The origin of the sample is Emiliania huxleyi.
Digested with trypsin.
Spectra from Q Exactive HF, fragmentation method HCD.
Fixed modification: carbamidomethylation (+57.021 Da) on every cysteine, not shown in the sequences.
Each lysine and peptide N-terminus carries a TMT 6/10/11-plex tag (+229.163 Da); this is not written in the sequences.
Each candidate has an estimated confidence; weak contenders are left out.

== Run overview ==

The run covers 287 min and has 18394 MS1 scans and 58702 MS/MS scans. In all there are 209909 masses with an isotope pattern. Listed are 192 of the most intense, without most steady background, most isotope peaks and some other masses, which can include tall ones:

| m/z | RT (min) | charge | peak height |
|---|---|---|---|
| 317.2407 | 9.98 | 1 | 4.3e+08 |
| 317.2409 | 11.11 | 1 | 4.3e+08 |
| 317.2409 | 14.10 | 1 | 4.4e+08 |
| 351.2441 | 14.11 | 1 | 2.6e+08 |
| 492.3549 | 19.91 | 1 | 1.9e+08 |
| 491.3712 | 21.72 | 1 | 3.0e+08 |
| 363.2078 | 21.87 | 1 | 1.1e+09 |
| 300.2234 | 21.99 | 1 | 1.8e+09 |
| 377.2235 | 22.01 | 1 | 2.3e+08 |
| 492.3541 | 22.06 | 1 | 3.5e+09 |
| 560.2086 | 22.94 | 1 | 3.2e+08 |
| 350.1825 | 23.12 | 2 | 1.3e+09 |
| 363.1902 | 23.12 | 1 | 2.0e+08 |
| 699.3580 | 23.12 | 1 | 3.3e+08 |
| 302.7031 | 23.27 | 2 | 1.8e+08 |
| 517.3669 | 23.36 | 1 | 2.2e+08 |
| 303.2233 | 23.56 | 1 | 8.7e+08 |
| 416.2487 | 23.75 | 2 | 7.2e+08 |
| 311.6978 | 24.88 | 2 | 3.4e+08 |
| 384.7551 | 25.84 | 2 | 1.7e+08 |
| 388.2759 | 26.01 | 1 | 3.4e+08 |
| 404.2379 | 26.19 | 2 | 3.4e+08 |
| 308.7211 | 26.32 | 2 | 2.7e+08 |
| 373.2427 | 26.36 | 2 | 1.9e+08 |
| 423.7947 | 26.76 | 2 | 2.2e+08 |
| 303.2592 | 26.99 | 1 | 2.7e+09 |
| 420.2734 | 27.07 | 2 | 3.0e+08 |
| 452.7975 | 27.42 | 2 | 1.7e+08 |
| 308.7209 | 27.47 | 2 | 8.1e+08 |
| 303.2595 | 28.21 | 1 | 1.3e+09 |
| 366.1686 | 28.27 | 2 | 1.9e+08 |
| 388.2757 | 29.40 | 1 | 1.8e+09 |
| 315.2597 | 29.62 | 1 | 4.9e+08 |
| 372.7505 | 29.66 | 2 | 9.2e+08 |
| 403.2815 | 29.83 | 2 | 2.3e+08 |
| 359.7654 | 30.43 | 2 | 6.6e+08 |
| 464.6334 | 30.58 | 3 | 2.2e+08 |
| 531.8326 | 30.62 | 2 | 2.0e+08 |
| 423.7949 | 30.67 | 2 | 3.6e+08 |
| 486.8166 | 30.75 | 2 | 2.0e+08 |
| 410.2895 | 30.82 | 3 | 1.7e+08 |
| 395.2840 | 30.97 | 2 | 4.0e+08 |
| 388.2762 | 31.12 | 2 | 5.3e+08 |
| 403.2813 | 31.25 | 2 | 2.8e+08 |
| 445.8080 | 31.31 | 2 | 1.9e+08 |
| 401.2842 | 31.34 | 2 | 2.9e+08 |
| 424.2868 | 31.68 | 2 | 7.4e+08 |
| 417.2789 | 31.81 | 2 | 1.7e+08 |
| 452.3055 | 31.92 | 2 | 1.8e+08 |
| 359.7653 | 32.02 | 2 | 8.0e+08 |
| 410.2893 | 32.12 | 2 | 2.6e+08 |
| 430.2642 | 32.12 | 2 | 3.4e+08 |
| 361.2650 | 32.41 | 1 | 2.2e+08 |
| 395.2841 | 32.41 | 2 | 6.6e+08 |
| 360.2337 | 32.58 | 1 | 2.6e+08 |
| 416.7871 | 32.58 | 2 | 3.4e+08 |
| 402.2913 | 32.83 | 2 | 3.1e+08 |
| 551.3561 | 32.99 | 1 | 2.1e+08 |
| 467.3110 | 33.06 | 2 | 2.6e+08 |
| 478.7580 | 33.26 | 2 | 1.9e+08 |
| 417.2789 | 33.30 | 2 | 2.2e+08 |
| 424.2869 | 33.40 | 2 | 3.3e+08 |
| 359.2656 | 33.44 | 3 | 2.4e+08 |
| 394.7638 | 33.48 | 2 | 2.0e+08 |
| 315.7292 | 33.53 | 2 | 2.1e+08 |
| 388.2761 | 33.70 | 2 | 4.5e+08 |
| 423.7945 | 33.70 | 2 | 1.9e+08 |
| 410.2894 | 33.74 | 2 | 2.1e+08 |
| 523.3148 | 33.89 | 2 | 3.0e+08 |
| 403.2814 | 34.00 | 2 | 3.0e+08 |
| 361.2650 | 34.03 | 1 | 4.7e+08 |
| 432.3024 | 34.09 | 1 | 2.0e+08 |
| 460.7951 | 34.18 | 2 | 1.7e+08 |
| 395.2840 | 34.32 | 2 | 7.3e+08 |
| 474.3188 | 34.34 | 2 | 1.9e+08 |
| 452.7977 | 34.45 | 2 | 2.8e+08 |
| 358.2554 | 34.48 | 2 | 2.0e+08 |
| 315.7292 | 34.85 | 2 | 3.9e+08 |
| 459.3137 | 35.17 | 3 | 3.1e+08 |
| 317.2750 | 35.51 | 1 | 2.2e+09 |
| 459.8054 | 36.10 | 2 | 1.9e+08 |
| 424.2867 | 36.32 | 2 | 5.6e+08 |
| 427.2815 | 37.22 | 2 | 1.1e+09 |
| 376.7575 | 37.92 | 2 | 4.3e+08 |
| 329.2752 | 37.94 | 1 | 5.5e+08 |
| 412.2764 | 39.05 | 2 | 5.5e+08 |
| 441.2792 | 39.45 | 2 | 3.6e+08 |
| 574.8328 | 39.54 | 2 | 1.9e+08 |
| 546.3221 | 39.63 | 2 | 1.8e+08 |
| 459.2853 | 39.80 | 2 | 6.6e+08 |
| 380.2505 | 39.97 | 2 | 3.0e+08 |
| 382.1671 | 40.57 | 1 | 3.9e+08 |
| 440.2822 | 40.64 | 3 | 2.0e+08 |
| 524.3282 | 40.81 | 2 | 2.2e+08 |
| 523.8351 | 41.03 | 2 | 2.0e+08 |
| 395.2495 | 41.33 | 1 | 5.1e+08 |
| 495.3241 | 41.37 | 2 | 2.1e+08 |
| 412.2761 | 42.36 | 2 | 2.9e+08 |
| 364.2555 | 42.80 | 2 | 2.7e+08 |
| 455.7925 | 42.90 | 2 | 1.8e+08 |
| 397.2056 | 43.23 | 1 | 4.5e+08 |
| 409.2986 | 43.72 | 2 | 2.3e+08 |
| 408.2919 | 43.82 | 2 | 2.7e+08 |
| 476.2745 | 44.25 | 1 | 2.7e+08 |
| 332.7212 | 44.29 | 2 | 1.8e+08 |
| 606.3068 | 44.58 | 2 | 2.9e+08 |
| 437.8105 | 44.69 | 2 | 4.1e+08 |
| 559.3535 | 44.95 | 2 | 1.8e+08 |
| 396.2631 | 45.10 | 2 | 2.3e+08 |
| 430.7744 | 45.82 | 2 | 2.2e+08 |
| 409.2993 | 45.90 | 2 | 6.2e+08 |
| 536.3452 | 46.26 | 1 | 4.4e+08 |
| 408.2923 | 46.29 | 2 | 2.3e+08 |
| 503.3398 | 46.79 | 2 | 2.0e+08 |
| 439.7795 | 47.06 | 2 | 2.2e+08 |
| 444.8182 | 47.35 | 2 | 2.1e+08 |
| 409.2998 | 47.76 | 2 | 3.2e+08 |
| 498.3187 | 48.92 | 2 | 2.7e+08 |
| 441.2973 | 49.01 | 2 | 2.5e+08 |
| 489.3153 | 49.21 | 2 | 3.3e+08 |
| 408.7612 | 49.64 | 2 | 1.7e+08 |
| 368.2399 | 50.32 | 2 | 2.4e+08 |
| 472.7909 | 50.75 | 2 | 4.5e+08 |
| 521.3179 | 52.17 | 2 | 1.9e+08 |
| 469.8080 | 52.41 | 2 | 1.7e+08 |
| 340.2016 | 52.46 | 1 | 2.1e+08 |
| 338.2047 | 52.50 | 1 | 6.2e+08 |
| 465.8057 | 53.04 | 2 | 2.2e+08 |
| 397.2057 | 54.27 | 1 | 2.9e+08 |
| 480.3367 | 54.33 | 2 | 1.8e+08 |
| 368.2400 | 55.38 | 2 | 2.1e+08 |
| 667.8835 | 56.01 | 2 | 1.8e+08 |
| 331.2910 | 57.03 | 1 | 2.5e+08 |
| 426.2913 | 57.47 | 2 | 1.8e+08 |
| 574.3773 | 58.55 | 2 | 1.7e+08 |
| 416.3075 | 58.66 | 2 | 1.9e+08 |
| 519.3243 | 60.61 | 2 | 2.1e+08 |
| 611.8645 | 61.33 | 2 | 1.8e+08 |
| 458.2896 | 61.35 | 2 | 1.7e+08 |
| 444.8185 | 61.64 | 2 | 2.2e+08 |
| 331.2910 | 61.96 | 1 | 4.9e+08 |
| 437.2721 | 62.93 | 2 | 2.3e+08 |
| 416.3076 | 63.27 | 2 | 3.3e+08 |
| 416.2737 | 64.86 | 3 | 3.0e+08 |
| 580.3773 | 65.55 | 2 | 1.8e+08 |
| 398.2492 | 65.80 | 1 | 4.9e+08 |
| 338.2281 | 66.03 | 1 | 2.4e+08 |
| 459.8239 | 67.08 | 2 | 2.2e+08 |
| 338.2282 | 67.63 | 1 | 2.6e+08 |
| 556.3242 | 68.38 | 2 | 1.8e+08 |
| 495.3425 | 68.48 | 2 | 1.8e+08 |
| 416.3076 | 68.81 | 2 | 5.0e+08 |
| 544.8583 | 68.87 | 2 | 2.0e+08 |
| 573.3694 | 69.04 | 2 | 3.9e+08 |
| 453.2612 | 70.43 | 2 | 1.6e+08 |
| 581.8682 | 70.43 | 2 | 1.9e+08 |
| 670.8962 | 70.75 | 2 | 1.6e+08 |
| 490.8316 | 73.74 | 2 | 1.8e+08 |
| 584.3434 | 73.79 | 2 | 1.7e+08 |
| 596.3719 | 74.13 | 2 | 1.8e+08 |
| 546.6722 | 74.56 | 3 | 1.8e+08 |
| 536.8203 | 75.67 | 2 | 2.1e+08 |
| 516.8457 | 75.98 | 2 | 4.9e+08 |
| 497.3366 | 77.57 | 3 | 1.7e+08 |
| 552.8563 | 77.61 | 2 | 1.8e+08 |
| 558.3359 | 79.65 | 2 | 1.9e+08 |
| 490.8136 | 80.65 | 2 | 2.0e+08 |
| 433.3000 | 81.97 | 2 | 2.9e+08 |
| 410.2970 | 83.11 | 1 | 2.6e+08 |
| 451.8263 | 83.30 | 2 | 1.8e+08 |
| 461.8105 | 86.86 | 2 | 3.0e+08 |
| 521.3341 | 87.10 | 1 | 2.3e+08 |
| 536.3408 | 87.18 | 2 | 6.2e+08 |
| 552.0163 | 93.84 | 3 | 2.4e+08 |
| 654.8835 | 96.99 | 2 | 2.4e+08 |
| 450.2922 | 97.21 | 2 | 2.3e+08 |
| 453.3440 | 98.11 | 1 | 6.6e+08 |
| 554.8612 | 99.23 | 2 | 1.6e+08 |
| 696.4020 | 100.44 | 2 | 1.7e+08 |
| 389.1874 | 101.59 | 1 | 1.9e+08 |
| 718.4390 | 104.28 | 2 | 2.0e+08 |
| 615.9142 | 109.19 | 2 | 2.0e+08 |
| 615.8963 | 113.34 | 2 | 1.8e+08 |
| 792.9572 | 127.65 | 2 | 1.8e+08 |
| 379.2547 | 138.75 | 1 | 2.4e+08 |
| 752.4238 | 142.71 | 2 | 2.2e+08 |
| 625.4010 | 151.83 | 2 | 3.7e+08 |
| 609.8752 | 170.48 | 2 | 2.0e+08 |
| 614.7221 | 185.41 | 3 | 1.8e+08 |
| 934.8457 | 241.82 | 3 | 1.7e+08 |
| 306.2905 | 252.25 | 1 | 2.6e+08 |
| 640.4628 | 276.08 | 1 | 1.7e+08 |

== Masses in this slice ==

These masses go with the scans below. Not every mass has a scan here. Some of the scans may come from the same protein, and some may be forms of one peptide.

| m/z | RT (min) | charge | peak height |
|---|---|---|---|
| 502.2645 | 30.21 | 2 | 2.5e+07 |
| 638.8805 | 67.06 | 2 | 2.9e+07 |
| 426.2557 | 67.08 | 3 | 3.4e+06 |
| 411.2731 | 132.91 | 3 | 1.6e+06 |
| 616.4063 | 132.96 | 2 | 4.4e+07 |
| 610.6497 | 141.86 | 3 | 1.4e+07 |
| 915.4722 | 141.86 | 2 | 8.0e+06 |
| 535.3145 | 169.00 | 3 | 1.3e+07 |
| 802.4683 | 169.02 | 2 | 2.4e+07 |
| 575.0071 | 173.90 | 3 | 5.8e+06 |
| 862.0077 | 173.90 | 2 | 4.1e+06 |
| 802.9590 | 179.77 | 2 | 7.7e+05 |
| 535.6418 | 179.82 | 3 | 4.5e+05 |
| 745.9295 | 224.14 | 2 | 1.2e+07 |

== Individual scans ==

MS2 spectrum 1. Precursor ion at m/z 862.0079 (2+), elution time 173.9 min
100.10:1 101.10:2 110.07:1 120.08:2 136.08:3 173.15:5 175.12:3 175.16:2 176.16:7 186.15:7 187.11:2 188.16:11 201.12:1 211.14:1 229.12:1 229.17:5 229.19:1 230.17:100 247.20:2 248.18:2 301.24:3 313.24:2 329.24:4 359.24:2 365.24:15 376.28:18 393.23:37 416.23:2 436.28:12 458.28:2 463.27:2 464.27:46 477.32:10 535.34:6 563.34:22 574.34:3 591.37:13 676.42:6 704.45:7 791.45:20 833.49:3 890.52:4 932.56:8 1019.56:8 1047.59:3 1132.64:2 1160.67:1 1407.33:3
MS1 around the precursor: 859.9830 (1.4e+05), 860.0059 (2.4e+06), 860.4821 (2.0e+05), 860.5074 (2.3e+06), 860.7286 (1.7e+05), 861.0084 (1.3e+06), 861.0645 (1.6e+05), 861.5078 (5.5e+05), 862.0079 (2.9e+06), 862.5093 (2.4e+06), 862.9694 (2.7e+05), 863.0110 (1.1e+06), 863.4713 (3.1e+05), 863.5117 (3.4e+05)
Fragment assignments:
m/z 376.28: y1
m/z 477.32: y2
m/z 591.37: y3
m/z 704.45: y4
m/z 833.49: y5
m/z 932.56: y6
m/z 1047.59: y7
m/z 1160.67: y8
m/z 393.23: b1
m/z 464.27: b2
m/z 563.34: b3
m/z 676.42: b4
m/z 791.45: b5
m/z 890.52: b6
m/z 1019.56: b7
m/z 1132.64: b8
m/z 574.34: y3-NH3
m/z 365.24: a1
m/z 436.28: a2
m/z 535.34: a3
m/z 201.12: internal LD-CO
m/z 229.12: internal LD
m/z 136.08: imm Y
m/z 230.17: tag ion
Sequence: YAVLDVEINTK
Match confidence: almost certain, 99%
Lower-ranked matches: nothing close
Source protein: Actin depolymerizing factor ADF/cofilin (ADF, R1D9G4)

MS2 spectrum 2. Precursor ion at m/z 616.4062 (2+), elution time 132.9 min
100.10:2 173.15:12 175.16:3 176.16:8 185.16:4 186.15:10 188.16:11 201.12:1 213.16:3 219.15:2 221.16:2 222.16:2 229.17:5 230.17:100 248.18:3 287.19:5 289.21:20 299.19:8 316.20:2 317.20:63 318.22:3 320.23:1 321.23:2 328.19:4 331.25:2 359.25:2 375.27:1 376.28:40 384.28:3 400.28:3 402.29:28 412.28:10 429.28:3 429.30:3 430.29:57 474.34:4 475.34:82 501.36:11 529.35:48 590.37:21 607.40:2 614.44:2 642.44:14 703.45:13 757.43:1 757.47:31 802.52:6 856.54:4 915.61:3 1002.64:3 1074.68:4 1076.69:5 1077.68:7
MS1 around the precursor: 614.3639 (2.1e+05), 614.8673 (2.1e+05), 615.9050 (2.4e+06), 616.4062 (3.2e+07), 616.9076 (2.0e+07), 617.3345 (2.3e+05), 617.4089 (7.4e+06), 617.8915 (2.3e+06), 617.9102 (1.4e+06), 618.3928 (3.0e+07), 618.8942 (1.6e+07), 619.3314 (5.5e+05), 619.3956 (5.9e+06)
Fragment assignments:
m/z 376.28: y1
m/z 475.34: y2
m/z 590.37: y3
m/z 703.45: y4
m/z 802.52: y5
m/z 915.61: y6
m/z 317.20: b1
m/z 430.29: b2
m/z 529.35: b3
m/z 642.44: b4
m/z 757.47: b5
m/z 856.54: b6
m/z 359.25: y1-NH3
m/z 412.28: b2-H2O
m/z 289.21: a1
m/z 402.29: a2
m/z 501.36: a3
m/z 614.44: a4
m/z 607.40: p-H2O^2
m/z 185.16: internal IV-CO
m/z 213.16: internal IV
m/z 328.19: internal VID
m/z 230.17: tag ion
Sequence: SIVIDVK
Match confidence: almost certain, 99%
Lower-ranked matches: nothing close
Source protein: Actin depolymerizing factor ADF/cofilin (ADF, R1D9G4)

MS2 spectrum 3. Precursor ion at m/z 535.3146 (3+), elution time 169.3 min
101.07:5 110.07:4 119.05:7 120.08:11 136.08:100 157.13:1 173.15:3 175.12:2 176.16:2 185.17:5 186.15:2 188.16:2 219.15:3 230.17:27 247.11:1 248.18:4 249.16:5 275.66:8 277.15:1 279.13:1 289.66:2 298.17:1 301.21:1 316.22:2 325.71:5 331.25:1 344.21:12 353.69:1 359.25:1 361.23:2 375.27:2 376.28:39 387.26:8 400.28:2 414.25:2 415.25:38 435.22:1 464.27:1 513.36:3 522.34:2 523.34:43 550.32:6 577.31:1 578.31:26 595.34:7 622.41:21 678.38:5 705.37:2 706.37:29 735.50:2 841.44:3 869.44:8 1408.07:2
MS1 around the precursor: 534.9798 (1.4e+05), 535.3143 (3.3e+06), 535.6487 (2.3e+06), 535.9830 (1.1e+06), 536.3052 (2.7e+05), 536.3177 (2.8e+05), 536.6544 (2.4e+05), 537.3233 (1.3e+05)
Fragment assignments:
m/z 376.28: y1
m/z 523.34: y2
m/z 622.41: y3
m/z 735.50: y4
m/z 595.34: y7^2
m/z 344.21: b1
m/z 415.25: b2
m/z 578.31: b3
m/z 706.37: b4
m/z 869.44: b5
m/z 359.25: y1-NH3
m/z 316.22: a1
m/z 387.26: a2
m/z 550.32: a3
m/z 678.38: a4
m/z 841.44: a5
m/z 249.16: internal YI-CO
m/z 277.15: internal YI
m/z 101.07: imm Q
m/z 120.08: imm F
m/z 136.08: imm Y
m/z 230.17: tag ion
Sequence: NAYQYIVFK
Match confidence: almost certain, 99%
Lower-ranked matches: nothing close
Source protein: Actin depolymerizing factor ADF/cofilin (ADF, R1D9G4)

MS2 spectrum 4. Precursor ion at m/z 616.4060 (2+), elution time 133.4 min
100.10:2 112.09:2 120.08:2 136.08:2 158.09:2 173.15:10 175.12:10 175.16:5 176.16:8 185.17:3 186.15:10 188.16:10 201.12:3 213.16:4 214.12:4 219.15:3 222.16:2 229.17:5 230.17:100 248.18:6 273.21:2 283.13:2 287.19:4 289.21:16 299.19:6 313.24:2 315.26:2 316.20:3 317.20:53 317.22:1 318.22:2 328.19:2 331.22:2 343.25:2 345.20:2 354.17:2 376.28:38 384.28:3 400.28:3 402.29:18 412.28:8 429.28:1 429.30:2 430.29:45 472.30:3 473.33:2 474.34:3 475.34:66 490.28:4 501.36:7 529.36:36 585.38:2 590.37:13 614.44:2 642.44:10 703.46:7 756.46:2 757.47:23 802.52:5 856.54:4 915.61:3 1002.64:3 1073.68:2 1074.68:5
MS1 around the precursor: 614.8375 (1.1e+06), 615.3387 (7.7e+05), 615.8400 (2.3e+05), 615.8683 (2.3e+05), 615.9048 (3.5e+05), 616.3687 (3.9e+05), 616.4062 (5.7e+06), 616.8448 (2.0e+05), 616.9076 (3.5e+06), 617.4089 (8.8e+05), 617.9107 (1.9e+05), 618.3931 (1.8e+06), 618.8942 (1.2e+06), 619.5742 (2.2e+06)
Same precursor as scan 2. Recurring here: scan 2's b5, b6, y1, y2, y3, y4, y5 and y6.
Fragment assignments:
m/z 376.28: y1
m/z 475.34: y2
m/z 590.37: y3
m/z 703.46: y4
m/z 802.52: y5
m/z 915.61: y6
m/z 317.20: b1
m/z 430.29: b2
m/z 529.36: b3
m/z 642.44: b4
m/z 757.47: b5
m/z 856.54: b6
m/z 412.28: b2-H2O
m/z 289.21: a1
m/z 402.29: a2
m/z 501.36: a3
m/z 614.44: a4
m/z 185.17: internal IV-CO
m/z 213.16: internal IV
m/z 328.19: internal VID
m/z 230.17: tag ion
Sequence: SIVIDVK
Match confidence: almost certain, 99%
Lower-ranked matches: nothing close
Source protein: Actin depolymerizing factor ADF/cofilin (ADF, R1D9G4)

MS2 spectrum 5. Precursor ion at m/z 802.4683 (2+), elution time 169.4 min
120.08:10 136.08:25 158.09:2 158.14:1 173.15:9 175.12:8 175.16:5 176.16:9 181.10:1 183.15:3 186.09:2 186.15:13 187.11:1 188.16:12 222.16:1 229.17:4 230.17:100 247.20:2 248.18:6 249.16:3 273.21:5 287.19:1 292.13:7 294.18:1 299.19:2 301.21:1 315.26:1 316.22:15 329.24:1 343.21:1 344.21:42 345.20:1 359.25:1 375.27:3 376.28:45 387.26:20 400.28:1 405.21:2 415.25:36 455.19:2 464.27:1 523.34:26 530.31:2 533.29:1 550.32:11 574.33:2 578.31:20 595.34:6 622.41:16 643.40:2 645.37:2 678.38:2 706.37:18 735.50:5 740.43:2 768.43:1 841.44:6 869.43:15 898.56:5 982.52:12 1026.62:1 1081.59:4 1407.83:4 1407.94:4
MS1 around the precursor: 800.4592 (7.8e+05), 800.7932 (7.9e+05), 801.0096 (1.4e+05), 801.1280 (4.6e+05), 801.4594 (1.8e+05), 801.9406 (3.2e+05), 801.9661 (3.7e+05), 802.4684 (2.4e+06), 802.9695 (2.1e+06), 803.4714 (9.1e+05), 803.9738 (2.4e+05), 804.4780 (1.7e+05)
Same neutral mass as scan 3, in a different charge state and at about the same time. Shared peaks include that scan's b3, b4, b5, y1, y2, y3, y4 and y7^2.
Fragment assignments:
m/z 376.28: y1
m/z 523.34: y2
m/z 622.41: y3
m/z 735.50: y4
m/z 898.56: y5
m/z 1026.62: y6
m/z 595.34: y7^2
m/z 344.21: b1
m/z 415.25: b2
m/z 578.31: b3
m/z 706.37: b4
m/z 869.43: b5
m/z 982.52: b6
m/z 1081.59: b7
m/z 359.25: y1-NH3
m/z 316.22: a1
m/z 387.26: a2
m/z 550.32: a3
m/z 678.38: a4
m/z 841.44: a5
m/z 292.13: internal YQ
m/z 405.21: internal QYI
m/z 455.19: internal YQY
m/z 120.08: imm F
m/z 136.08: imm Y
m/z 230.17: tag ion
Sequence: NAYQYIVFK
Match confidence: almost certain, 99%
Lower-ranked matches: nothing close
Source protein: Actin depolymerizing factor ADF/cofilin (ADF, R1D9G4)

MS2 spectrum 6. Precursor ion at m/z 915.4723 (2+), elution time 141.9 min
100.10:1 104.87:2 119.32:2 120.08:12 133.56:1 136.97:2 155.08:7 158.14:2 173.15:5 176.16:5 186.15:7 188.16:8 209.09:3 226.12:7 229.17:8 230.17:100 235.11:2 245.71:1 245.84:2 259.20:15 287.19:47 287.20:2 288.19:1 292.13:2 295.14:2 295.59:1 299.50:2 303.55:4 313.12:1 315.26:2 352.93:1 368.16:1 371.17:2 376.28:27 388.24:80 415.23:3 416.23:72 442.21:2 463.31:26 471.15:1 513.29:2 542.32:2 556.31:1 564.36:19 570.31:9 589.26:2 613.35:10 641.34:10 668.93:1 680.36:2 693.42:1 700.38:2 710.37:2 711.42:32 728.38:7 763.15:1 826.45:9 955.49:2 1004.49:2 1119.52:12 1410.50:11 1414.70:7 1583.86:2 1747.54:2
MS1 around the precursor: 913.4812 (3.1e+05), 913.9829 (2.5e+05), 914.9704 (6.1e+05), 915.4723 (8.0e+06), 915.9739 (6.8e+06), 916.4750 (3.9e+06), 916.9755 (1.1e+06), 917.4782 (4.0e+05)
Fragment assignments:
m/z 376.28: y1
m/z 463.31: y2
m/z 564.36: y3
m/z 711.42: y4
m/z 826.45: y5
m/z 955.49: y6
m/z 1414.70: y11
m/z 287.19: b1
m/z 416.23: b2
m/z 513.29: b3
m/z 570.31: b4
m/z 641.34: b5
m/z 728.38: b6
m/z 1004.49: b8
m/z 1119.52: b9
m/z 693.42: y4-H2O
m/z 710.37: b6-H2O
m/z 259.20: a1
m/z 388.24: a2
m/z 542.32: a4
m/z 613.35: a5
m/z 700.38: a6
m/z 155.08: internal PG
m/z 226.12: internal PGA
m/z 235.11: internal SF
m/z 589.26: internal PGASFE
m/z 120.08: imm F
m/z 230.17: tag ion
Sequence: GEPGASFEDFTSK
Match confidence: almost certain, 99%
Lower-ranked matches: nothing close
Source protein: Actin depolymerizing factor ADF/cofilin (ADF, R1D9G4)

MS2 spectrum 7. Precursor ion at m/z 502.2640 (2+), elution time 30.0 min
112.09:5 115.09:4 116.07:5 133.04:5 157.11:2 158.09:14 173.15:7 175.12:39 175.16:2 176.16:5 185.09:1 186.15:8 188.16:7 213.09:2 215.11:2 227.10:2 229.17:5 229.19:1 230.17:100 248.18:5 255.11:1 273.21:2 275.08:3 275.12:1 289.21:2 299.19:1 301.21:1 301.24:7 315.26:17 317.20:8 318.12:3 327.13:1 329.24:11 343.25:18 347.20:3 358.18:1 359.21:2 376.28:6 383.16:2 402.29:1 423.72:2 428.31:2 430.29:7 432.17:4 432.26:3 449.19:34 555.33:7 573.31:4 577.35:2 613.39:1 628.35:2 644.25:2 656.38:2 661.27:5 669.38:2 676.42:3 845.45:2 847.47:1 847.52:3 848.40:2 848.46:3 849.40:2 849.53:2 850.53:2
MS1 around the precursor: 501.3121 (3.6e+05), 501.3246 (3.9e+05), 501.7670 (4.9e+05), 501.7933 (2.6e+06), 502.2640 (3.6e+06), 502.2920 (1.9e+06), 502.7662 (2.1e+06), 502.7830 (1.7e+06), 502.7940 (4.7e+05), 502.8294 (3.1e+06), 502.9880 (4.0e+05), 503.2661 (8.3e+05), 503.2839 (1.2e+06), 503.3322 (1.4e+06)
Fragment assignments:
m/z 175.12: y1
m/z 449.19: y4
m/z 661.27: y6
m/z 343.25: b1
m/z 555.33: b3
m/z 669.38: b5
m/z 157.11: y1-H2O
m/z 158.09: y1-NH3
m/z 318.12: y2-NH3
m/z 432.17: y4-NH3
m/z 644.25: y6-NH3
m/z 315.26: a1
m/z 275.08: internal GGC
m/z 327.13: internal PDGG
m/z 112.09: imm R-NH3
m/z 133.04: imm C(cam)
m/z 230.17: tag ion
Sequence: LPDGGCR
Match confidence: highly likely, 85%
Lower-ranked matches: nothing close
Source protein: Actin depolymerizing factor ADF/cofilin (ADF, R1D9G4)

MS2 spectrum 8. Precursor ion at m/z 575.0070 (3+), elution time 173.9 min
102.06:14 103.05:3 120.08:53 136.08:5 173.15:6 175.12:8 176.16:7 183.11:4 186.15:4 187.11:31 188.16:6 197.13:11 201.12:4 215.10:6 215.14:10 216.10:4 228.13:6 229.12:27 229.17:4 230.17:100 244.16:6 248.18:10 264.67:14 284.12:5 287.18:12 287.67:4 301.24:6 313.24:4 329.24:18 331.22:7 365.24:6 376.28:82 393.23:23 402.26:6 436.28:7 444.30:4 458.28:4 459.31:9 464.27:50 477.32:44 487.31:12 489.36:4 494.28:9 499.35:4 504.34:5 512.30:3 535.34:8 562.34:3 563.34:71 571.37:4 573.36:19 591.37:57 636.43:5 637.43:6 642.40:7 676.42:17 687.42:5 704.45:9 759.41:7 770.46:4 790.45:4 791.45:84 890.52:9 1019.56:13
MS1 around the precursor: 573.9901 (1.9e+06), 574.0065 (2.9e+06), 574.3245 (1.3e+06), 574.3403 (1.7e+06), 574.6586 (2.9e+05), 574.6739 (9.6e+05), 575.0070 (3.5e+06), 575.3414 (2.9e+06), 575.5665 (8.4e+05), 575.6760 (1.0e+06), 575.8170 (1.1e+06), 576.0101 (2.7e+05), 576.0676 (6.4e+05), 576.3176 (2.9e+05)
The same neutral mass as scan 1, at another charge and at about the same time. Recurring here: that scan's b4, b5, b6, b7, y1, y2, y3 and y4.
Fragment assignments:
m/z 376.28: y1
m/z 477.32: y2
m/z 591.37: y3
m/z 704.45: y4
m/z 393.23: b1
m/z 464.27: b2
m/z 563.34: b3
m/z 676.42: b4
m/z 791.45: b5
m/z 890.52: b6
m/z 1019.56: b7
m/z 459.31: y2-H2O
m/z 573.36: y3-H2O
m/z 287.18: y3-H2O^2
m/z 287.67: y3-NH3^2
m/z 687.42: y4-NH3
m/z 365.24: a1
m/z 436.28: a2
m/z 535.34: a3
m/z 187.11: internal DV-CO
m/z 201.12: internal LD-CO
m/z 215.10: internal DV
m/z 216.10: internal NT
m/z 228.13: internal IN
m/z 229.12: internal LD
m/z 102.06: imm E
m/z 136.08: imm Y
m/z 230.17: tag ion
Sequence: YAVLDVEINTK
Match confidence: almost certain, 99%
Lower-ranked matches: nothing close
Source protein: Actin depolymerizing factor ADF/cofilin (ADF, R1D9G4)

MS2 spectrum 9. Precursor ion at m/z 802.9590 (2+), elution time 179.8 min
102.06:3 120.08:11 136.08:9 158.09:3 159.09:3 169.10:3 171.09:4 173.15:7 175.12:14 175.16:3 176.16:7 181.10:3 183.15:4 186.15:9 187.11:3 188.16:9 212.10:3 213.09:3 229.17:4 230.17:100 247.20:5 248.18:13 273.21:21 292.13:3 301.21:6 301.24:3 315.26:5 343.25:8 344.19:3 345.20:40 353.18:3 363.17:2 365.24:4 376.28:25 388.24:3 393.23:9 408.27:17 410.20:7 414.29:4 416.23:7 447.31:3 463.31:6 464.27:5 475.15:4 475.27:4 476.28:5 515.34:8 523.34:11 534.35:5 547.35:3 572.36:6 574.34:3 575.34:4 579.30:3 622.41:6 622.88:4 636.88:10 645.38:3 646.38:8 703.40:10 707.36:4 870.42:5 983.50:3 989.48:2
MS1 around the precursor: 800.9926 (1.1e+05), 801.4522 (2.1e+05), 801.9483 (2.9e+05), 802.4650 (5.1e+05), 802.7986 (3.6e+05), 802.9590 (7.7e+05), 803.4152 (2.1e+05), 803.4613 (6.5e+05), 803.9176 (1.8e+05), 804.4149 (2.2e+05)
Compared with scan 5, the neutral mass is about 0.98 Da heavier. Recurring here: scan 5's y1, y2 and y3. Shifted by that mass: that scan's b1 to 345.20, b2 to 416.23, b3 to 579.30, b4 to 707.36, b5 to 870.42.
Fragment assignments:
m/z 376.28: y1
m/z 523.34: y2
m/z 622.41: y3
m/z 345.20: b1
m/z 416.23: b2
m/z 579.30: b3
m/z 707.36: b4
m/z 870.42: b5
m/z 983.50: b6
m/z 388.24: a2
m/z 363.17: internal AYQ
m/z 120.08: imm F
m/z 136.08: imm Y
m/z 230.17: tag ion
Sequence: N(+0.98)AYQYIVFK
Match confidence: almost certain, 99%
Lower-ranked matches: nothing close
Source protein: Actin depolymerizing factor ADF/cofilin (ADF, R1D9G4)

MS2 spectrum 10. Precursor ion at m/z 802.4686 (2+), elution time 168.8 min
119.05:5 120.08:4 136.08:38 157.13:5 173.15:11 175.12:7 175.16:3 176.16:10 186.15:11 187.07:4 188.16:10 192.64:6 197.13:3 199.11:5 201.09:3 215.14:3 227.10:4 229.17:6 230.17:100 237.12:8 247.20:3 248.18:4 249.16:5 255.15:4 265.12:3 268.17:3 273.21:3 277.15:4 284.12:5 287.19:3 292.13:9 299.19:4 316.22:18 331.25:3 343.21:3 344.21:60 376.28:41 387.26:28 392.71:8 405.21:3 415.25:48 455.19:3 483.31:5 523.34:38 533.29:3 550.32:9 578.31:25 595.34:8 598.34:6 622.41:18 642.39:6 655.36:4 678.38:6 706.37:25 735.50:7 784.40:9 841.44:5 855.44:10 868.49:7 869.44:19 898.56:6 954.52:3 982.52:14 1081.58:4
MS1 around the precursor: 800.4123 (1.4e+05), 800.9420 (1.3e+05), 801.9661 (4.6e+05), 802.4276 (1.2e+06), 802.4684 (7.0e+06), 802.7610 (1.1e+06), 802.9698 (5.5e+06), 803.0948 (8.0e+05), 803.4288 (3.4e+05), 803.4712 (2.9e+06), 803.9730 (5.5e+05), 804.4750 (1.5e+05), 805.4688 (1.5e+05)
Same precursor as scan 5. Recurring here: scan 5's b6, b7, y1, y2, y3, y4, y5 and y7^2.
Fragment assignments:
m/z 376.28: y1
m/z 523.34: y2
m/z 622.41: y3
m/z 735.50: y4
m/z 898.56: y5
m/z 595.34: y7^2
m/z 344.21: b1
m/z 415.25: b2
m/z 578.31: b3
m/z 706.37: b4
m/z 869.44: b5
m/z 982.52: b6
m/z 1081.58: b7
m/z 316.22: a1
m/z 387.26: a2
m/z 550.32: a3
m/z 678.38: a4
m/z 841.44: a5
m/z 954.52: a6
m/z 249.16: internal YI-CO
m/z 277.15: internal YI
m/z 292.13: internal YQ
m/z 405.21: internal QYI
m/z 455.19: internal YQY
m/z 120.08: imm F
m/z 136.08: imm Y
m/z 230.17: tag ion
Sequence: NAYQYIVFK
Match confidence: almost certain, 99%
Lower-ranked matches: nothing close
Source protein: Actin depolymerizing factor ADF/cofilin (ADF, R1D9G4)

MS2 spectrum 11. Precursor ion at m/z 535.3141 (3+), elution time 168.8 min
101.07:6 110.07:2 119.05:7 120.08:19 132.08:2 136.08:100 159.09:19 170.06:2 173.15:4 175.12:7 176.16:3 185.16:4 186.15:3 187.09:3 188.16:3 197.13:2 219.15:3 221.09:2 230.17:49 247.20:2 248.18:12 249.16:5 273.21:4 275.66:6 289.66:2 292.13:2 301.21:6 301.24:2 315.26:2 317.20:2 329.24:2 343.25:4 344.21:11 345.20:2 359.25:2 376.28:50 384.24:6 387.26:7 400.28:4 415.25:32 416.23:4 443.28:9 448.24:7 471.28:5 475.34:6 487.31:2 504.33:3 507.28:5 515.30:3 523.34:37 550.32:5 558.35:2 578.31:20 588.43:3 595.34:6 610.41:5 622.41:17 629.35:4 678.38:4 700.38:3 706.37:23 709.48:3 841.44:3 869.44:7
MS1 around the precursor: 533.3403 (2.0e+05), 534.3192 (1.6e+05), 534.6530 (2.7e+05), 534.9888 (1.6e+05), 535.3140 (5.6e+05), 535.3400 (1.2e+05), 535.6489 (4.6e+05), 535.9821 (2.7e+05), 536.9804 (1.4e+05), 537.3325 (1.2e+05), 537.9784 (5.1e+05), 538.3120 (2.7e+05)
The same precursor as scan 3. Shared peaks include that scan's b2, b3, b4, b5, y1, y2, y3 and y7^2.
Fragment assignments:
m/z 376.28: y1
m/z 523.34: y2
m/z 622.41: y3
m/z 595.34: y7^2
m/z 344.21: b1
m/z 415.25: b2
m/z 578.31: b3
m/z 706.37: b4
m/z 869.44: b5
m/z 359.25: y1-NH3
m/z 387.26: a2
m/z 550.32: a3
m/z 678.38: a4
m/z 841.44: a5
m/z 292.13: internal YQ
m/z 101.07: imm Q
m/z 120.08: imm F
m/z 136.08: imm Y
m/z 230.17: tag ion
Sequence: NAYQYIVFK
Match confidence: almost certain, 99%
Lower-ranked matches: nothing close
Source protein: Actin depolymerizing factor ADF/cofilin (ADF, R1D9G4)

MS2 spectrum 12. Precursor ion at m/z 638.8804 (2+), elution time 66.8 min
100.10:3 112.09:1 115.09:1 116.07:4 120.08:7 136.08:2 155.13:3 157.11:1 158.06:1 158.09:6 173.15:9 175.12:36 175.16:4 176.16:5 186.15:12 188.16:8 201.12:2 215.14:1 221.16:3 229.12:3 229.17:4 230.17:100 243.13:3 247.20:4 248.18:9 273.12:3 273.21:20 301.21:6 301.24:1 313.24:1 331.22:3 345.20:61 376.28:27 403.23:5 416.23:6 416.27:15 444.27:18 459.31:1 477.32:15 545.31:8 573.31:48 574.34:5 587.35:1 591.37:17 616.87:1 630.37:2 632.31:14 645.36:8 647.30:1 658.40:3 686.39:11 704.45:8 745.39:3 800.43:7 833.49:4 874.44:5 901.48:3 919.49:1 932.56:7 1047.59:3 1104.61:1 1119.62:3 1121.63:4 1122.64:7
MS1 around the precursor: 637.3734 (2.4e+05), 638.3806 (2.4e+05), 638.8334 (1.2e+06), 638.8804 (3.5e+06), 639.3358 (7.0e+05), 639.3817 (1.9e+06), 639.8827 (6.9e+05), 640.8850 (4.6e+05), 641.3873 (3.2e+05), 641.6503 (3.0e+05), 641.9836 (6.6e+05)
Against scan 8, the neutral mass is about 446.25 Da lighter. Shared peaks include that scan's y1, y2, y3 and y4. Shifted by that mass: that scan's b5 to 345.20 (b1 here), b6 to 444.27 (b2 here), b7 to 573.31 (b3 here).
Fragment assignments:
m/z 376.28: y1
m/z 477.32: y2
m/z 591.37: y3
m/z 704.45: y4
m/z 833.49: y5
m/z 932.56: y6
m/z 345.20: b1
m/z 444.27: b2
m/z 573.31: b3
m/z 686.39: b4
m/z 800.43: b5
m/z 901.48: b6
m/z 459.31: y2-H2O
m/z 574.34: y3-NH3
m/z 416.27: a2
m/z 545.31: a3
m/z 658.40: a4
m/z 630.37: p-NH3^2
m/z 201.12: internal VE-CO
m/z 215.14: internal EI-CO
m/z 229.12: internal VE
m/z 243.13: internal EI
m/z 230.17: tag ion
Sequence: DVEINTK
Match confidence: almost certain, 99%
Lower-ranked matches: nothing close
Source protein: Actin depolymerizing factor ADF/cofilin (ADF, R1D9G4)

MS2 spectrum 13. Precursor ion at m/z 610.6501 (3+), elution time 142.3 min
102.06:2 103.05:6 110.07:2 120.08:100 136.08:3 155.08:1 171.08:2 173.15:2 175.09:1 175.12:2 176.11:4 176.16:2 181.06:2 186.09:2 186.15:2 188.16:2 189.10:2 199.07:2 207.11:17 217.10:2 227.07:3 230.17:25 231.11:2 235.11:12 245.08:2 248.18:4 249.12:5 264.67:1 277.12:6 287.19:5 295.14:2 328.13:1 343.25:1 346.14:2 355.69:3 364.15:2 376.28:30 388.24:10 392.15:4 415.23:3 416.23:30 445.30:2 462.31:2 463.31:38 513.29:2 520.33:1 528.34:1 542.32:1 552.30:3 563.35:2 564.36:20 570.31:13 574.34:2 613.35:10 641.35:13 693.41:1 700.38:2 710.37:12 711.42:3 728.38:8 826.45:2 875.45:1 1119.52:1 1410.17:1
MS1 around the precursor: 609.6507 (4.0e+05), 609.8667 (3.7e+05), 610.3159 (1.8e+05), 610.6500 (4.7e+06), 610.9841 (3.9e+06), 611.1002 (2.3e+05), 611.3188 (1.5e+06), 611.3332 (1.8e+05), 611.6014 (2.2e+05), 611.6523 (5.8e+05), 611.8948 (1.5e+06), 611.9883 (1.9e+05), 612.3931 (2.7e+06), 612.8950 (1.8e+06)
The same neutral mass as scan 6, in a different charge state and at about the same time. Shared peaks include that scan's b5, b6, b9, y1, y2, y3, y4 and y5.
Fragment assignments:
m/z 376.28: y1
m/z 463.31: y2
m/z 564.36: y3
m/z 711.42: y4
m/z 826.45: y5
m/z 287.19: b1
m/z 416.23: b2
m/z 513.29: b3
m/z 570.31: b4
m/z 641.35: b5
m/z 728.38: b6
m/z 875.45: b7
m/z 1119.52: b9
m/z 445.30: y2-H2O
m/z 693.41: y4-H2O
m/z 552.30: b4-H2O
m/z 710.37: b6-H2O
m/z 388.24: a2
m/z 542.32: a4
m/z 613.35: a5
m/z 700.38: a6
m/z 155.08: internal PG
m/z 207.11: internal SF-CO
m/z 217.10: internal SF-H2O
m/z 227.07: internal ED-H2O
m/z 231.11: internal FT-H2O
m/z 235.11: internal SF
m/z 245.08: internal ED
m/z 249.12: internal FT
m/z 277.12: internal FE
m/z 346.14: internal SFE-H2O
m/z 364.15: internal SFE
m/z 392.15: internal FED
m/z 102.06: imm E
m/z 120.08: imm F
m/z 230.17: tag ion
Sequence: GEPGASFEDFTSK
Match confidence: almost certain, 99%
Lower-ranked matches: nothing close
Source protein: Actin depolymerizing factor ADF/cofilin (ADF, R1D9G4)

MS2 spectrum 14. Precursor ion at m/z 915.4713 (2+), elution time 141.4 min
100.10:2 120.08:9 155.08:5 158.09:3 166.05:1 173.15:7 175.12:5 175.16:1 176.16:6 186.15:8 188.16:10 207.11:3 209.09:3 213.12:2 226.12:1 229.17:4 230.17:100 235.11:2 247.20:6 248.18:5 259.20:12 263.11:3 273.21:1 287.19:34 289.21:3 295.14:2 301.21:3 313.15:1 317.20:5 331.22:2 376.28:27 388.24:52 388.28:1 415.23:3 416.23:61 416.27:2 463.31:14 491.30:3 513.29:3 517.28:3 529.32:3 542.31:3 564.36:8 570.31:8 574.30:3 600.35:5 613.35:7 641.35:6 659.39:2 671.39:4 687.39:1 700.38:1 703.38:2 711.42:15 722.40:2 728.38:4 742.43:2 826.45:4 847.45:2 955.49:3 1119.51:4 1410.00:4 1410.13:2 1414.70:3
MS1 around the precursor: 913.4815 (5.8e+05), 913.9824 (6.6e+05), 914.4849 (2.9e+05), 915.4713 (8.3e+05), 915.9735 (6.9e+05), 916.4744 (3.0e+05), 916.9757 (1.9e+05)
Same neutral mass as scan 13, in a different charge state. Recurring here: that scan's b5, b6, b9, y1, y2, y3, y4 and y5.
Fragment assignments:
m/z 376.28: y1
m/z 463.31: y2
m/z 564.36: y3
m/z 711.42: y4
m/z 826.45: y5
m/z 955.49: y6
m/z 1414.70: y11
m/z 287.19: b1
m/z 416.23: b2
m/z 513.29: b3
m/z 570.31: b4
m/z 641.35: b5
m/z 728.38: b6
m/z 1119.51: b9
m/z 259.20: a1
m/z 388.24: a2
m/z 542.31: a4
m/z 613.35: a5
m/z 700.38: a6
m/z 155.08: internal PG
m/z 207.11: internal SF-CO
m/z 226.12: internal PGA
m/z 235.11: internal SF
m/z 313.15: internal PGAS
m/z 120.08: imm F
m/z 230.17: tag ion
Sequence: GEPGASFEDFTSK
Match confidence: almost certain, 99%
Lower-ranked matches: nothing close
Source protein: Actin depolymerizing factor ADF/cofilin (ADF, R1D9G4)

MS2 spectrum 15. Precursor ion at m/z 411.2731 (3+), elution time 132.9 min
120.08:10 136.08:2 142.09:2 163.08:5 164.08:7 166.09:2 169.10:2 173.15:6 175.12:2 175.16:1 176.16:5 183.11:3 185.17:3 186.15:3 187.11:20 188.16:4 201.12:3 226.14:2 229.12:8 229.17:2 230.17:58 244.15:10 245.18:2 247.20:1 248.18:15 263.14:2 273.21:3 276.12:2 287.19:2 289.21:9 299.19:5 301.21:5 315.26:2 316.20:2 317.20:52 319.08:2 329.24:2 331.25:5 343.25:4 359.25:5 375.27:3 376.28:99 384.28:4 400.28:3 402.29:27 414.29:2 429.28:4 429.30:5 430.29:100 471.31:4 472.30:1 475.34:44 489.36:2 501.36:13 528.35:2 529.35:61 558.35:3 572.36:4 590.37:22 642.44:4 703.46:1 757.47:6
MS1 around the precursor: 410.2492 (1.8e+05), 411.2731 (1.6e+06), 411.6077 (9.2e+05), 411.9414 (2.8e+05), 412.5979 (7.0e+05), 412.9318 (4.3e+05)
Same neutral mass as scan 4, in a different charge state and at about the same time. Shared peaks include scan 4's b2, b3, b4, b5, y1, y2, y3 and y4.
Fragment assignments:
m/z 376.28: y1
m/z 475.34: y2
m/z 590.37: y3
m/z 703.46: y4
m/z 317.20: b1
m/z 430.29: b2
m/z 529.35: b3
m/z 642.44: b4
m/z 757.47: b5
m/z 359.25: y1-NH3
m/z 572.36: y3-H2O
m/z 289.21: a1
m/z 402.29: a2
m/z 501.36: a3
m/z 201.12: internal ID-CO
m/z 229.12: internal ID
m/z 230.17: tag ion
Sequence: SIVIDVK
Match confidence: almost certain, 99%
Lower-ranked matches: nothing close
Source protein: Actin depolymerizing factor ADF/cofilin (ADF, R1D9G4)

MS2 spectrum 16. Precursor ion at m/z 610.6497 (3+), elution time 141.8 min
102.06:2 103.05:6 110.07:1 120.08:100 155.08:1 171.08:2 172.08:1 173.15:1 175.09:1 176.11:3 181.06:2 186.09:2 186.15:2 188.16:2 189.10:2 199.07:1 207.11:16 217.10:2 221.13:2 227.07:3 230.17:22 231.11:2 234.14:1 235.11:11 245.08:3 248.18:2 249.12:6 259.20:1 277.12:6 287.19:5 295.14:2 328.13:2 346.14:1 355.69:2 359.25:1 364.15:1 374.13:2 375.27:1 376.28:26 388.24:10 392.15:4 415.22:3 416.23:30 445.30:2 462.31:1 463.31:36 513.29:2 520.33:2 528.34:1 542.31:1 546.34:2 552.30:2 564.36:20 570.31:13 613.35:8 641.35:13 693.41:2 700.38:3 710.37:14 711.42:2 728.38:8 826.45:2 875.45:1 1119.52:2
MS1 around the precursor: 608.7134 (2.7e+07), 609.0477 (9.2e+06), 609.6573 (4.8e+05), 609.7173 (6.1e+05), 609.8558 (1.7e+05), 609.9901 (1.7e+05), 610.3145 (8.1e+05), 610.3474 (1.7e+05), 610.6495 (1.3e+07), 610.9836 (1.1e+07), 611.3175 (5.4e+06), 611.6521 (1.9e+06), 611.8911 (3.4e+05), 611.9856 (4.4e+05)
Same neutral mass as scan 14, in a different charge state and at about the same time. The peaks in common include that scan's b5, b6, b9, y1, y2, y3, y4 and y5.
Fragment assignments:
m/z 376.28: y1
m/z 463.31: y2
m/z 564.36: y3
m/z 711.42: y4
m/z 826.45: y5
m/z 287.19: b1
m/z 416.23: b2
m/z 513.29: b3
m/z 570.31: b4
m/z 641.35: b5
m/z 728.38: b6
m/z 875.45: b7
m/z 1119.52: b9
m/z 359.25: y1-NH3
m/z 445.30: y2-H2O
m/z 546.34: y3-H2O
m/z 693.41: y4-H2O
m/z 552.30: b4-H2O
m/z 710.37: b6-H2O
m/z 259.20: a1
m/z 388.24: a2
m/z 542.31: a4
m/z 613.35: a5
m/z 700.38: a6
m/z 155.08: internal PG
m/z 207.11: internal SF-CO
m/z 217.10: internal SF-H2O
m/z 221.13: internal FT-CO
m/z 227.07: internal ED-H2O
m/z 231.11: internal FT-H2O
m/z 235.11: internal SF
m/z 245.08: internal ED
m/z 249.12: internal FT
m/z 277.12: internal FE
m/z 346.14: internal SFE-H2O
m/z 364.15: internal SFE
m/z 374.13: internal FED-H2O
m/z 392.15: internal FED
m/z 102.06: imm E
m/z 120.08: imm F
m/z 230.17: tag ion
Sequence: GEPGASFEDFTSK
Match confidence: almost certain, 99%
Lower-ranked matches: nothing close
Source protein: Actin depolymerizing factor ADF/cofilin (ADF, R1D9G4)

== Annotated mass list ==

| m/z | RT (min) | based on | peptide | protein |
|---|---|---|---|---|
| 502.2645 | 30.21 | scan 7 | LPDGGCR | ADF |
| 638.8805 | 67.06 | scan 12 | DVEINTK | ADF |
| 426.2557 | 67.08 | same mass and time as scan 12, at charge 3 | DVEINTK | ADF |
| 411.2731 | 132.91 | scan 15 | SIVIDVK | ADF |
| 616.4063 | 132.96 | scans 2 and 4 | SIVIDVK | ADF |
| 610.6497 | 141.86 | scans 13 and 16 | GEPGASFEDFTSK | ADF |
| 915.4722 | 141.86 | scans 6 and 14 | GEPGASFEDFTSK | ADF |
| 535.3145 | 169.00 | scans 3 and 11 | NAYQYIVFK | ADF |
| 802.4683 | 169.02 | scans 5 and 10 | NAYQYIVFK | ADF |
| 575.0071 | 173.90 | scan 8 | YAVLDVEINTK | ADF |
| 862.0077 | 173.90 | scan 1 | YAVLDVEINTK | ADF |
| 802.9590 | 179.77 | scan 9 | N(+0.98)AYQYIVFK | ADF |
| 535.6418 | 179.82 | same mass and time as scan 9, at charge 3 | N(+0.98)AYQYIVFK | ADF |
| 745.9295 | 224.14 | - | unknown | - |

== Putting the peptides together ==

- Scans 1, 2, 3, 4, 5, 6, 7, 8, 9, 10, 11, 12, 13, 14, 15 and 16: 6 peptides of Actin depolymerizing factor ADF/cofilin (ADF, R1D9G4). These scans cover residues 22-30 and 37-74 of its 138 residues.